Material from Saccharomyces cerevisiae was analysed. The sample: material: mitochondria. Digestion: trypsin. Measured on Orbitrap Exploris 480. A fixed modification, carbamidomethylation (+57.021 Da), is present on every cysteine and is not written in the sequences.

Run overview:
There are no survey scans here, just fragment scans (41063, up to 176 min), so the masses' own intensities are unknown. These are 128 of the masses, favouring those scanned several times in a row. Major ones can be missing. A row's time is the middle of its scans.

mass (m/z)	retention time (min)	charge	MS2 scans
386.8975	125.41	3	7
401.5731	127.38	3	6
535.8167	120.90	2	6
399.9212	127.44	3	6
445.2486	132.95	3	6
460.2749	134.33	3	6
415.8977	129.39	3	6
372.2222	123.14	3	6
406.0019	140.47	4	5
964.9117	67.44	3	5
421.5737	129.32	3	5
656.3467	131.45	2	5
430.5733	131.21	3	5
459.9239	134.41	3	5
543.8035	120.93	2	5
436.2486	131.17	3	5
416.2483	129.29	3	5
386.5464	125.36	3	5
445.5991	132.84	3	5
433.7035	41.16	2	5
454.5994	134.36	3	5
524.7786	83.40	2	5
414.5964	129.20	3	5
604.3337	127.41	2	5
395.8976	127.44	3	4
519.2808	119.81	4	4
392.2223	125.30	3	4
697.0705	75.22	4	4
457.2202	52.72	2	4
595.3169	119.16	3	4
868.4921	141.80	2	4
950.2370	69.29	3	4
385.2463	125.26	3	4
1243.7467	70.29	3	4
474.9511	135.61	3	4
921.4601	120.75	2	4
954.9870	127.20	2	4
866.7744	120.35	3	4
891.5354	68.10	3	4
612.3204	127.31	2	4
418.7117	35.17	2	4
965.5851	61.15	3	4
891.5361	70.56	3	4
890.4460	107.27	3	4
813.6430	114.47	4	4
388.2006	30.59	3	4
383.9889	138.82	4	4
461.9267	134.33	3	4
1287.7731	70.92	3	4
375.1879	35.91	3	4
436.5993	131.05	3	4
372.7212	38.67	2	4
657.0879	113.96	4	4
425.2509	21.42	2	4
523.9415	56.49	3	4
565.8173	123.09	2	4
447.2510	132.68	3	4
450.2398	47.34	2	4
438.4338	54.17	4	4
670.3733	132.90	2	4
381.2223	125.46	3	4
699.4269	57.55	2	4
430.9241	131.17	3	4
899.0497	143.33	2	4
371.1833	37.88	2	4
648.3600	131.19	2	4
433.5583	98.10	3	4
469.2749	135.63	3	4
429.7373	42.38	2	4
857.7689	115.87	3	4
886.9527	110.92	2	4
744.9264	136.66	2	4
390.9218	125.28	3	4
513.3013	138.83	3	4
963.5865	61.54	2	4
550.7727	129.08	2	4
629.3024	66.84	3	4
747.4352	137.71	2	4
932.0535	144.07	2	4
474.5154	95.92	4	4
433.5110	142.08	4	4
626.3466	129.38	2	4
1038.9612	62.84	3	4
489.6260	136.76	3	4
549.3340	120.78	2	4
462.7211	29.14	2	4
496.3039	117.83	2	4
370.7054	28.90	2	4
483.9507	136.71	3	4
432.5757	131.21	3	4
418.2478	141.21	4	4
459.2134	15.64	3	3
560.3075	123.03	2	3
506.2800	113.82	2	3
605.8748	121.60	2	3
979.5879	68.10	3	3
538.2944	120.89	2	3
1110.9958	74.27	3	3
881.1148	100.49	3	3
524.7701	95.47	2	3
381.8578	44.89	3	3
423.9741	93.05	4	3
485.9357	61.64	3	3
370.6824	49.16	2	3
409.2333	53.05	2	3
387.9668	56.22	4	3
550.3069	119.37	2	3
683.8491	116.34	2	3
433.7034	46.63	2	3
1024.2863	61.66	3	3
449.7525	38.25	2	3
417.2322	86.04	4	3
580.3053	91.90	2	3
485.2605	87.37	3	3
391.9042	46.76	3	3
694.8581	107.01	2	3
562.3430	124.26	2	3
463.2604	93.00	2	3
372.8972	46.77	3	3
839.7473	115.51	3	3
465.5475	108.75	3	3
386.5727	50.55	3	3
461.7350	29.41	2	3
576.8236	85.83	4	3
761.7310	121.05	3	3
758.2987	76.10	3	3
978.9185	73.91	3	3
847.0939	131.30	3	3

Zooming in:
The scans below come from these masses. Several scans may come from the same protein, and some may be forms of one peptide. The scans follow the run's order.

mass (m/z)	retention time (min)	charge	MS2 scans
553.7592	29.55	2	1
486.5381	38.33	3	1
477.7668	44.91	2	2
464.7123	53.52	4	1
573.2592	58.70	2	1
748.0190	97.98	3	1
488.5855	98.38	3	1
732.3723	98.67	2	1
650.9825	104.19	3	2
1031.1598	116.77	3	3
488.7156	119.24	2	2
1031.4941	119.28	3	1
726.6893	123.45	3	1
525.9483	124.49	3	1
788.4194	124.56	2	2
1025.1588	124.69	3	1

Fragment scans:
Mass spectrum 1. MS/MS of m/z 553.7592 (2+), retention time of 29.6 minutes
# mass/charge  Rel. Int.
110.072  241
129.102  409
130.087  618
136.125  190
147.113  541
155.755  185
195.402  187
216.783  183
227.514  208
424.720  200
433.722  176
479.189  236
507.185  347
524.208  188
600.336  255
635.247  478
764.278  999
Top candidate: (pyro)-QEEHQEPVK, probability 99%
Identified fragments:
  147.113 y1
  600.336 y5
  433.722 y7++
  507.185 b4
  635.247 b5
  764.278 b6
  129.102 y1-H2O
  130.087 y1-NH3
  424.720 y7-H2O++
  479.189 a4
  524.208 int. EEHQ
  110.072 imm H

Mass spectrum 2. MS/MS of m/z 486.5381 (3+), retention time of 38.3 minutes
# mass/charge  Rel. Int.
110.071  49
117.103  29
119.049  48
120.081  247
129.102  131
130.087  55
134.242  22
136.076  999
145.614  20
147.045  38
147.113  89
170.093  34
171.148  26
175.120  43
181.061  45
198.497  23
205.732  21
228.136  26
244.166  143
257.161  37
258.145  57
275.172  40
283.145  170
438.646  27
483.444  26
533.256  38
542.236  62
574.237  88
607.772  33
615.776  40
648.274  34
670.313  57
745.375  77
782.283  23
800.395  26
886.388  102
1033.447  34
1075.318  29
Top candidate: YFNM(ox)SEHEEQK, probability 99%
Identified fragments:
  147.113 y1
  275.172 y2
  533.256 y4
  670.313 y5
  886.388 y7
  574.237 y9++
  129.102 y1-H2O
  130.087 y1-NH3
  257.161 y2-H2O
  258.145 y2-NH3
  542.236 y9-CH4SO++
  283.145 a2
  110.071 imm H
  120.081 imm F
  136.076 imm Y

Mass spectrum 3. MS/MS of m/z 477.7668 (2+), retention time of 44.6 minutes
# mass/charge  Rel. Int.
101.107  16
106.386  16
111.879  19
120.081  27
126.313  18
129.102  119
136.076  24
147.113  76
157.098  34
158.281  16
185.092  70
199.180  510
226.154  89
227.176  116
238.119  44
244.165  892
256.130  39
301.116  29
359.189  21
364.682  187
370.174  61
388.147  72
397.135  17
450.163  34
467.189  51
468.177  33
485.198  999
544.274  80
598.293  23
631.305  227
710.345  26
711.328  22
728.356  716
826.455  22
Top candidate: ILPSANDPK, probability 99%
Identified fragments:
  147.113 y1
  244.165 y2
  359.189 y3
  544.274 y5
  631.305 y6
  728.356 y7
  364.682 y7++
  227.176 b2
  129.102 y1-H2O
  226.154 y2-H2O
  710.345 y7-H2O
  711.328 y7-NH3
  199.180 a2
  157.098 int. PS-CO
  185.092 int. PS
  238.119 int. PSA-H2O
  256.130 int. PSA
  301.116 int. AND
  370.174 int. PSAN
  388.147 int. SAND
  485.198 int. PSAND
  101.107 imm K

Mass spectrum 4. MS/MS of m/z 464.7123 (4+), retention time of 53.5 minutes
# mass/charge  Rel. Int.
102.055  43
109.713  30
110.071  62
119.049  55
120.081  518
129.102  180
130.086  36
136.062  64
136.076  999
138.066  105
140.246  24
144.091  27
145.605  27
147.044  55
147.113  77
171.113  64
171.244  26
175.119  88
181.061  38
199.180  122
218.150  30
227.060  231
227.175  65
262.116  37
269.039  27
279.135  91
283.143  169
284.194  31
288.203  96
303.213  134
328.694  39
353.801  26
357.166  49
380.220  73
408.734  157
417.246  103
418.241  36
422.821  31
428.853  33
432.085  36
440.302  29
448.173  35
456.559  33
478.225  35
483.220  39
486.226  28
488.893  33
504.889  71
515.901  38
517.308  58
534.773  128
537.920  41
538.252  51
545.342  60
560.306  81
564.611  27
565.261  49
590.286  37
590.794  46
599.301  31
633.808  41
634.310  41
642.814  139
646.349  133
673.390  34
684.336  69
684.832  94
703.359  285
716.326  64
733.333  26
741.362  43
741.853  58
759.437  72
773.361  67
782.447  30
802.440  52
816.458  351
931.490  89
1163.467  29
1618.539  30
Compared with scan 2, the neutral mass is about 398.23 Da heavier. Moved by the same mass, divided by the ion's charge: scan 2's y1 to 545.342 (y4 here), y2 to 673.390 (y5 here), y4 to 931.490 (y7 here), y9++ to 773.361 (y12++ here).
Top candidate: YFNM(ox)SEHEEQKELR, probability 99%
Identified fragments:
  175.119 y1
  288.203 y2
  417.246 y3
  545.342 y4
  673.390 y5
  802.440 y6
  931.490 y7
  534.773 y8++
  599.301 y9++
  642.814 y10++
  716.326 y11++
  773.361 y12++
  515.901 y12+++
  328.694 y5-NH3++
  590.286 y9-H2O++
  590.794 y9-NH3++
  633.808 y10-H2O++
  634.310 y10-NH3++
  684.336 y11-CH4SO++
  283.143 a2
  102.055 imm E
  110.071 imm H
  120.081 imm F
  136.076 imm Y
  684.832 y11-CH4SO++ M+1

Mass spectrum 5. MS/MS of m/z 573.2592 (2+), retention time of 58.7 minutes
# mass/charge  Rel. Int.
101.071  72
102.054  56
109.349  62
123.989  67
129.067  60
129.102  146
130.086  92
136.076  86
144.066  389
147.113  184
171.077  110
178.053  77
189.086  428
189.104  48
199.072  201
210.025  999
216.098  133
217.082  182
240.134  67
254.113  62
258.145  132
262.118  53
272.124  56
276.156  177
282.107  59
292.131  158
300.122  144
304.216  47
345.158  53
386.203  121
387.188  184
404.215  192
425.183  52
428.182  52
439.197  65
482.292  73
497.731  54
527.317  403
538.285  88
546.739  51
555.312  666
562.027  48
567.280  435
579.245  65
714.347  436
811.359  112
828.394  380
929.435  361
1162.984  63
Top candidate: DTTNFYQEK, probability 99%
Identified fragments:
  147.113 y1
  276.156 y2
  404.215 y3
  567.280 y4
  714.347 y5
  828.394 y6
  929.435 y7
  217.082 b2
  579.245 b5
  129.102 y1-H2O
  130.086 y1-NH3
  258.145 y2-H2O
  386.203 y3-H2O
  387.188 y3-NH3
  811.359 y6-NH3
  199.072 b2-H2O
  300.122 b3-H2O
  189.086 a2
  216.098 int. TN
  262.118 int. NF
  292.131 int. YQ
  425.183 int. NFY
  439.197 int. FYQ
  101.071 imm Q
  102.054 imm E
  136.076 imm Y

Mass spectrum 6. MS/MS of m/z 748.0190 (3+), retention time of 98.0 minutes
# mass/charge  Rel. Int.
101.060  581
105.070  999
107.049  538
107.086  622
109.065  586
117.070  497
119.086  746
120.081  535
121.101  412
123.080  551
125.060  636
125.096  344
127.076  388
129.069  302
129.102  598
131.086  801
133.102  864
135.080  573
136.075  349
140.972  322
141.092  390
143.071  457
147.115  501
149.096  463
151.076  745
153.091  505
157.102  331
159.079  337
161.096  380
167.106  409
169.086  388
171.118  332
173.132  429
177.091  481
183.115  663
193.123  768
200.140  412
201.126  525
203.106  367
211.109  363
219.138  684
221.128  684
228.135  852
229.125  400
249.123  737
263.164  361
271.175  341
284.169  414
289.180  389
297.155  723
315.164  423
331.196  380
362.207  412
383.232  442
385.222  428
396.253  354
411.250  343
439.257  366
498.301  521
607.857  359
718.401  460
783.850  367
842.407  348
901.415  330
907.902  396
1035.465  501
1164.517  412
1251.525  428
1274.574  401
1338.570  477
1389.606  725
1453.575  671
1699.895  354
Top candidate: INSITFLDSSENM(ox)M(ox)EITHK, probability 99%
Identified fragments:
  147.115 y1
  284.169 y2
  385.222 y3
  498.301 y4
  1035.465 y8
  1164.517 y9
  1251.525 y10
  1338.570 y11
  1453.575 y12
  783.850 y13++
  907.902 y15++
  228.135 b2
  315.164 b3
  129.102 y1-H2O
  1274.574 y11-CH4SO
  1389.606 y12-CH4SO
  211.109 b2-NH3
  297.155 b3-H2O
  200.140 a2
  362.207 int. ITF
  120.081 imm F

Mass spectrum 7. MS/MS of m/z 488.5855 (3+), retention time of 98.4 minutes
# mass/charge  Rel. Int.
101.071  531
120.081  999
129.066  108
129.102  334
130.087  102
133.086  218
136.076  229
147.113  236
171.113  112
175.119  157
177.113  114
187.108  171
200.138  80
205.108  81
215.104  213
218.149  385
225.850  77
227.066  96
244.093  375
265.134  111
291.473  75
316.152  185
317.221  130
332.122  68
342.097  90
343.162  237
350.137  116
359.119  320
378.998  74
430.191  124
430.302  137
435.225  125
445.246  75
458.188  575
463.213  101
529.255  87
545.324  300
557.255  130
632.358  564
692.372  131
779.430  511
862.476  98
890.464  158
Top candidate: VDQDVQFSDLVAK, probability 99%
Identified fragments:
  147.113 y1
  218.149 y2
  317.221 y3
  430.302 y4
  545.324 y5
  632.358 y6
  779.430 y7
  215.104 b2
  343.162 b3
  458.188 b4
  557.255 b5
  129.102 y1-H2O
  130.087 y1-NH3
  200.138 y2-H2O
  890.464 y8-NH3
  445.246 y8-H2O++
  187.108 a2
  430.191 a4
  171.113 int. VA
  244.093 int. DQ
  316.152 int. SDL
  332.122 int. FSD-H2O
  350.137 int. FSD
  359.119 int. DQD
  101.071 imm Q
  120.081 imm F

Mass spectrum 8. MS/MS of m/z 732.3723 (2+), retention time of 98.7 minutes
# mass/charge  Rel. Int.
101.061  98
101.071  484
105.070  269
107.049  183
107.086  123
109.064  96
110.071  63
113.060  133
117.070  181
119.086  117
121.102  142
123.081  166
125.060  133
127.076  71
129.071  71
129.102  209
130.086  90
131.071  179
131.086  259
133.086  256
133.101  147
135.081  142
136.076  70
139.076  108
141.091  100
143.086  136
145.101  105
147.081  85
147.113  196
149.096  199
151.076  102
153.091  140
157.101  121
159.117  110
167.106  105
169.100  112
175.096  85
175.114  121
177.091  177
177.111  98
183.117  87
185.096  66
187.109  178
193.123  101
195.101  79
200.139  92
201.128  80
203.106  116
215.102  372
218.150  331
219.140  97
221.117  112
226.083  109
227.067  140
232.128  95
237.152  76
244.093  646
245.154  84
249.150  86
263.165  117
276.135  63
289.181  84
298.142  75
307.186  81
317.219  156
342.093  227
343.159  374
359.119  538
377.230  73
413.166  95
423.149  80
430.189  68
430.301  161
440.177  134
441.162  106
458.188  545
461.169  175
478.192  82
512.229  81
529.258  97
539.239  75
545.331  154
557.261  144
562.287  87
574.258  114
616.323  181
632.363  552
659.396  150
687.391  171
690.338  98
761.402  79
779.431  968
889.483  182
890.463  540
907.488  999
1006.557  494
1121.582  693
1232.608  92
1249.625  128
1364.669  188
Same neutral mass as scan 7, at another charge and at about the same time. The peaks in common include scan 7's b5, y1, y2, y3, y4, y5, y6 and y7.
Top candidate: VDQDVQFSDLVAK, probability 99%
Identified fragments:
  147.113 y1
  218.150 y2
  317.219 y3
  430.301 y4
  545.331 y5
  632.363 y6
  779.431 y7
  907.488 y8
  1006.557 y9
  1121.582 y10
  1249.625 y11
  1364.669 y12
  215.102 b2
  343.159 b3
  458.188 b4
  557.261 b5
  129.102 y1-H2O
  130.086 y1-NH3
  200.139 y2-H2O
  889.483 y8-H2O
  890.463 y8-NH3
  1232.608 y11-NH3
  616.323 y11-H2O++
  440.177 b4-H2O
  441.162 b4-NH3
  539.239 b5-H2O
  187.109 a2
  529.258 a5
  244.093 int. DQ
  276.135 int. QF
  359.119 int. DQD
  478.192 int. QFSD
  101.071 imm Q

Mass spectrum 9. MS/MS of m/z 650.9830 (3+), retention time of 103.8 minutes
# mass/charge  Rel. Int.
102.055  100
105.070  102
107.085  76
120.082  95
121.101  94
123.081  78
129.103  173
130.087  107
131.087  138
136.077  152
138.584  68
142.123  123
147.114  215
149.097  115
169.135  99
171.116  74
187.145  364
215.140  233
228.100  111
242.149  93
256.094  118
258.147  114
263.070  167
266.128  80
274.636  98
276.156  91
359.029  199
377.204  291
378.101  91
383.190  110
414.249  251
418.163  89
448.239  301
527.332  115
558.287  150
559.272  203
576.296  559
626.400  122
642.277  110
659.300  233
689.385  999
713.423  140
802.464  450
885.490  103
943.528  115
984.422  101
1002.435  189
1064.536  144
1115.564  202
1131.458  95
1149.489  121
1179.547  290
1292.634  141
Top candidate: ITSDNQLDDM(ox)ILQATEK, probability 99%
Identified fragments:
  147.114 y1
  276.156 y2
  138.584 y2++
  377.204 y3
  448.239 y4
  576.296 y5
  689.385 y6
  802.464 y7
  1064.536 y9
  1179.547 y10
  1292.634 y11
  215.140 b2
  659.300 b6
  1002.435 b9
  1149.489 b10
  129.103 y1-H2O
  130.087 y1-NH3
  258.147 y2-H2O
  558.287 y5-H2O
  559.272 y5-NH3
  1115.564 y10-CH4SO
  642.277 b6-NH3
  984.422 b9-H2O
  1131.458 b10-H2O
  187.145 a2
  242.149 int. QL
  263.070 int. DM(ox)
  102.055 imm E

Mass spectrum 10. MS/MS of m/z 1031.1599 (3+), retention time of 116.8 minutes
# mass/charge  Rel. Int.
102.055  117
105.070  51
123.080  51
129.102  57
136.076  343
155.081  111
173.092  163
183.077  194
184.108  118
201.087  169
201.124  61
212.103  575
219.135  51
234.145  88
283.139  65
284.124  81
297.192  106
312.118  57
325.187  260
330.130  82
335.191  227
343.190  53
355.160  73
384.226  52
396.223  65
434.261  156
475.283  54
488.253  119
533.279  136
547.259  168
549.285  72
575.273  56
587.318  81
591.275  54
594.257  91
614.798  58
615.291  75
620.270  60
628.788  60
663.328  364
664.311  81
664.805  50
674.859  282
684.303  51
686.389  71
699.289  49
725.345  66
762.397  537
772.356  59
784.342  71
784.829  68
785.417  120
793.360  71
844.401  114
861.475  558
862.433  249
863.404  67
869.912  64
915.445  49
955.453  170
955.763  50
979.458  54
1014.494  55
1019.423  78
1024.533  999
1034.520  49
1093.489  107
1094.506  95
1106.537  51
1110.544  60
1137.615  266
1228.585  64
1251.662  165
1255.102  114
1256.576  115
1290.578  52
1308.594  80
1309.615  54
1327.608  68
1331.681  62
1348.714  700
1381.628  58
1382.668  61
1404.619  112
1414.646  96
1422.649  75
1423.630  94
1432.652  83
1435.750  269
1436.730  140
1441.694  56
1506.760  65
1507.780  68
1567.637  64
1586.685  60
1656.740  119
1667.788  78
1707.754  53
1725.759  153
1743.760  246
Top candidate: EAEPNAIHPFSDNYASPNIYVVNDVTSK, probability 99%
Identified fragments:
  234.145 y2
  335.191 y3
  434.261 y4
  549.285 y5
  663.328 y6
  762.397 y7
  861.475 y8
  1024.533 y9
  1137.615 y10
  1251.662 y11
  1348.714 y12
  674.859 y12++
  1435.750 y13
  1506.760 y14
  201.087 b2
  330.130 b3
  725.345 b7
  1106.537 b10
  1308.594 b12
  1422.649 b13
  793.360 b14++
  1656.740 b15
  1743.760 b16
  129.102 y1-H2O
  1331.681 y12-NH3
  183.077 b2-H2O
  312.118 b3-H2O
  594.257 b6-H2O
  844.401 b8-H2O
  1290.578 b12-H2O
  1404.619 b13-H2O
  784.342 b14-H2O++
  784.829 b14-NH3++
  1725.759 b16-H2O
  102.055 a1
  173.092 a2
  184.108 int. PN-CO
  201.124 int. VT
  212.103 int. PN
  283.139 int. PNA
  325.187 int. PNI
  396.223 int. PNAI
  488.253 int. PNIY
  587.318 int. PNIYV
  686.389 int. PNIYVV
  136.076 imm Y

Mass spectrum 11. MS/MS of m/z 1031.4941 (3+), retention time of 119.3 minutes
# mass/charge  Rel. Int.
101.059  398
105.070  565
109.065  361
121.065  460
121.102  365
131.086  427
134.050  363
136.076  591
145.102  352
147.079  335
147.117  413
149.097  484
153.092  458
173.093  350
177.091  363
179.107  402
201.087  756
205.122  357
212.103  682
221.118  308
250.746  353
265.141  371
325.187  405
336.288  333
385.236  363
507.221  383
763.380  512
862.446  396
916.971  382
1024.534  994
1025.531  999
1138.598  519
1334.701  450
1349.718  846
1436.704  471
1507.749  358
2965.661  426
Relative to scan 10, the neutral mass is about 1.00 Da heavier. Shared peaks include scan 10's b2. Moved by the same mass: scan 10's y9 to 1025.531, y10 to 1138.598, y12 to 1349.718, y14 to 1507.749.
Top candidate: EAEPNAIHPFSDNYASPNIYVVN(deam)DVTSK, probability 80%
Identified fragments:
  763.380 y7
  862.446 y8
  1025.531 y9
  1138.598 y10
  1349.718 y12
  1436.704 y13
  1507.749 y14
  201.087 b2
  173.093 a2
  325.187 int. PNI
  136.076 imm Y

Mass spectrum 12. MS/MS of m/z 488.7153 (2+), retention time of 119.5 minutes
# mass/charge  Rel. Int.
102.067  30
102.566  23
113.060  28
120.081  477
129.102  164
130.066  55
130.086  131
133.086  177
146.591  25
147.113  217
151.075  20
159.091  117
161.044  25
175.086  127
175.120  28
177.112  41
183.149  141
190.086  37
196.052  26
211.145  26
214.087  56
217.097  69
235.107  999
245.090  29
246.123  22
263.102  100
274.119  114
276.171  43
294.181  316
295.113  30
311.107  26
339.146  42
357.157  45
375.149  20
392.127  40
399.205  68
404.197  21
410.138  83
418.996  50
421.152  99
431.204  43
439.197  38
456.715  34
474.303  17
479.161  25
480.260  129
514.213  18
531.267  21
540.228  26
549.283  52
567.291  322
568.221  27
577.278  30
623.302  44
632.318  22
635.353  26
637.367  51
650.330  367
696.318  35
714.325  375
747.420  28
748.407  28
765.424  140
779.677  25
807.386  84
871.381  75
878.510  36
Top candidate: DFM(ox)SWFK, probability 99%
Identified fragments:
  147.113 y1
  294.181 y2
  480.260 y3
  567.291 y4
  714.325 y5
  431.204 y6++
  263.102 b2
  410.138 b3
  129.102 y1-H2O
  130.086 y1-NH3
  276.171 y2-H2O
  549.283 y4-H2O
  650.330 y5-CH4SO
  696.318 y5-H2O
  399.205 y6-CH4SO++
  245.090 b2-H2O
  392.127 b3-H2O
  479.161 b4-H2O
  235.107 a2
  456.715 prec-CH4SO++
  246.123 int. SW-CO
  274.119 int. SW
  295.113 int. FM(ox)
  421.152 int. M(ox)SW
  568.221 int. FM(ox)SW
  120.081 imm F
  159.091 imm W

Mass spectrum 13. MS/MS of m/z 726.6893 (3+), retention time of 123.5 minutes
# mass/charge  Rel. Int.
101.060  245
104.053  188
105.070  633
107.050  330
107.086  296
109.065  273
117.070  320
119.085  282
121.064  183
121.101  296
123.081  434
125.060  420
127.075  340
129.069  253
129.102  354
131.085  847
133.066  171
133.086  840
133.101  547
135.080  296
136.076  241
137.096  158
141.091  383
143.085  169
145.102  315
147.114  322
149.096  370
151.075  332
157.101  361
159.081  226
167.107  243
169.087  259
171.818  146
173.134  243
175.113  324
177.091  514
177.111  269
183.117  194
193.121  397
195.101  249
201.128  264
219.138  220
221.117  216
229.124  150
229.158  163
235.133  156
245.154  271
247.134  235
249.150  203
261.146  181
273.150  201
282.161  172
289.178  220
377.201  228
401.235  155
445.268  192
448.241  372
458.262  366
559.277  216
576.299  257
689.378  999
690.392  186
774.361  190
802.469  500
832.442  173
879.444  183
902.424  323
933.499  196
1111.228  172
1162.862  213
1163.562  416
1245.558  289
Against scan 9, the neutral mass is about 227.12 Da heavier. Recurring here: that scan's y1, y3, y4, y5, y6 and y7.
Top candidate: DKITSDNQLDDMILQATEK, probability 99%
Identified fragments:
  147.114 y1
  377.201 y3
  448.241 y4
  576.299 y5
  689.378 y6
  802.469 y7
  933.499 y8
  1163.562 y10
  458.262 b4
  273.150 b5++
  774.361 b7
  902.424 b8
  1245.558 b11
  129.102 y1-H2O
  559.277 y5-NH3
  221.117 b4-NH3++
  104.053 imm M

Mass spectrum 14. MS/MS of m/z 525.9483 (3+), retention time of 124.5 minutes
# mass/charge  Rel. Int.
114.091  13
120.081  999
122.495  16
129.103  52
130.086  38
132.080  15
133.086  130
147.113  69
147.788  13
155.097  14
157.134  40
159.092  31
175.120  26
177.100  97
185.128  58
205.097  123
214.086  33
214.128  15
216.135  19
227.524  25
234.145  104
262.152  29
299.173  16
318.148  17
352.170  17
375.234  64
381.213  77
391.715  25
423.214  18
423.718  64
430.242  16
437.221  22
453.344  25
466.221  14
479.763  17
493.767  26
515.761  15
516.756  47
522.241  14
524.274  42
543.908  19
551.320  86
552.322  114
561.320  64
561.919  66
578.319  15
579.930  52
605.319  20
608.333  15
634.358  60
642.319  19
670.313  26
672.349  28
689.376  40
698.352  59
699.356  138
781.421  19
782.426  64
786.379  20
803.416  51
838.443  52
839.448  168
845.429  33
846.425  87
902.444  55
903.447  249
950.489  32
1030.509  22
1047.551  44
Top candidate: LAVSSAPFNQWLSR, probability 99%
Identified fragments:
  175.120 y1
  262.152 y2
  375.234 y3
  561.320 y4
  689.376 y5
  803.416 y6
  950.489 y7
  1047.551 y8
  524.274 y8++
  185.128 b2
  672.349 y5-NH3
  786.379 y6-NH3
  1030.509 y8-NH3
  515.761 y8-NH3++
  608.333 b7-H2O
  157.134 a2
  120.081 imm F
  159.092 imm W

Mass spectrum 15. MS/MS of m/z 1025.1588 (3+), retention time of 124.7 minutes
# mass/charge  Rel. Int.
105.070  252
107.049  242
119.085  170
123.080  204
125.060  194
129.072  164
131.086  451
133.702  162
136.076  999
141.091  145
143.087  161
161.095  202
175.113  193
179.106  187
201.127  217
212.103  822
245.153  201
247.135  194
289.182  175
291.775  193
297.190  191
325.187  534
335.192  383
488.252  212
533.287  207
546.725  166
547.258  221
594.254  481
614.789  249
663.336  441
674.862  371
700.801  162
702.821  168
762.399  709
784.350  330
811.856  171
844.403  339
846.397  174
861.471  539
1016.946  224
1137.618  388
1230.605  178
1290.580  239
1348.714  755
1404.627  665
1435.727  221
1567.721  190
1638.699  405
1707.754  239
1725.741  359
Top candidate: no reliable match

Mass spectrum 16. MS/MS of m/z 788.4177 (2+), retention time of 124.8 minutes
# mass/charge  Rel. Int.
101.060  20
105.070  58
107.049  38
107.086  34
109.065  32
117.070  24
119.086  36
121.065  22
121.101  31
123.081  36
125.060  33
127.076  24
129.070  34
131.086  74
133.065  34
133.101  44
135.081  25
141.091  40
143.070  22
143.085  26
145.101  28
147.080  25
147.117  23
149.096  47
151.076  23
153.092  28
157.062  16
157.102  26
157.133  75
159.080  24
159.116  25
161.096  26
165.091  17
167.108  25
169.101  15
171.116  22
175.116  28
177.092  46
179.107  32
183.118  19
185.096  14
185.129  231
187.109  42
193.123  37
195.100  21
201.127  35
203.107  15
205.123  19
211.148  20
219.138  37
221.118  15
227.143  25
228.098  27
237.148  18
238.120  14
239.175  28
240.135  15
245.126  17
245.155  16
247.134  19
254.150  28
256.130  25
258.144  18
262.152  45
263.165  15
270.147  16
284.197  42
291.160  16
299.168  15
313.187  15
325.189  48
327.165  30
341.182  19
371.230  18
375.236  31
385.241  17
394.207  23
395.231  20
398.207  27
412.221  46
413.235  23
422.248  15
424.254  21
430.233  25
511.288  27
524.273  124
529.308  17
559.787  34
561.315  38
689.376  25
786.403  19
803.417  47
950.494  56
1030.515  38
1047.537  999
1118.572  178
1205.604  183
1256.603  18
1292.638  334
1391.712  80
The same neutral mass as scan 14, in a different charge state and at about the same time. Shared peaks include scan 14's y2, y3, y4, y5, y6, y7, y8 and y8++.
Top candidate: LAVSSAPFNQWLSR, probability 99%
Identified fragments:
  175.116 y1
  262.152 y2
  375.236 y3
  561.315 y4
  689.376 y5
  803.417 y6
  950.494 y7
  1047.537 y8
  524.273 y8++
  1118.572 y9
  559.787 y9++
  1205.604 y10
  1292.638 y11
  1391.712 y12
  185.129 b2
  284.197 b3
  371.230 b4
  245.126 y2-NH3
  1030.515 y8-NH3
  511.288 b6-H2O
  157.133 a2
  187.109 int. VS
  238.120 int. SAP-H2O
  240.135 int. AVS-H2O
  256.130 int. SAP
  258.144 int. AVS

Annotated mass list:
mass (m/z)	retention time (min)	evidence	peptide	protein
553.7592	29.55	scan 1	(pyro)-QEEHQEPVK	MRPL13
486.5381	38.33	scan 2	YFNM(ox)SEHEEQK	PET117
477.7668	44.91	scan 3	ILPSANDPK	MRPL13
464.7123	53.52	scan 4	YFNM(ox)SEHEEQKELR	PET117
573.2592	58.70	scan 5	DTTNFYQEK	OMS1
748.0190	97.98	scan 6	INSITFLDSSENM(ox)M(ox)EITHK	OMS1
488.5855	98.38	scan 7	VDQDVQFSDLVAK	MRPL13
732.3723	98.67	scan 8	VDQDVQFSDLVAK	MRPL13
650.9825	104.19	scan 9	ITSDNQLDDM(ox)ILQATEK	MRPL13
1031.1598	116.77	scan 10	EAEPNAIHPFSDNYASPNIYVVNDVTSK	MRPL13
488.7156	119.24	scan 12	DFM(ox)SWFK	MRPL13
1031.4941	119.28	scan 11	EAEPNAIHPFSDNYASPNIYVVN(deam)DVTSK (uncertain)	MRPL13, if the peptide is right
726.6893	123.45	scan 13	DKITSDNQLDDMILQATEK	MRPL13
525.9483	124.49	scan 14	LAVSSAPFNQWLSR	MRPL13
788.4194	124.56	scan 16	LAVSSAPFNQWLSR	MRPL13
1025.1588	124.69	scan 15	unknown	-

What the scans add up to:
- Scans 1, 3, 7, 8, 9, 10, 12, 13, 14 and 16: 8 peptides of Large ribosomal subunit protein mL50 (MRPL13, Q02204). These scans cover residues 38-44, 48-56, 107-139, 144-156, 193-201 and 206-233 of its 264 residues. Scan 11 may belong here too.
- Scans 2 and 4: 2 peptides of Protein PET117, mitochondrial (PET117, Q02771). These scans cover residues 68-81 of its 107 residues.
- Scans 5 and 6: 2 peptides of Methyltransferase OMS1, mitochondrial (OMS1, Q06668). These scans cover residues 205-213 and 264-282 of its 471 residues.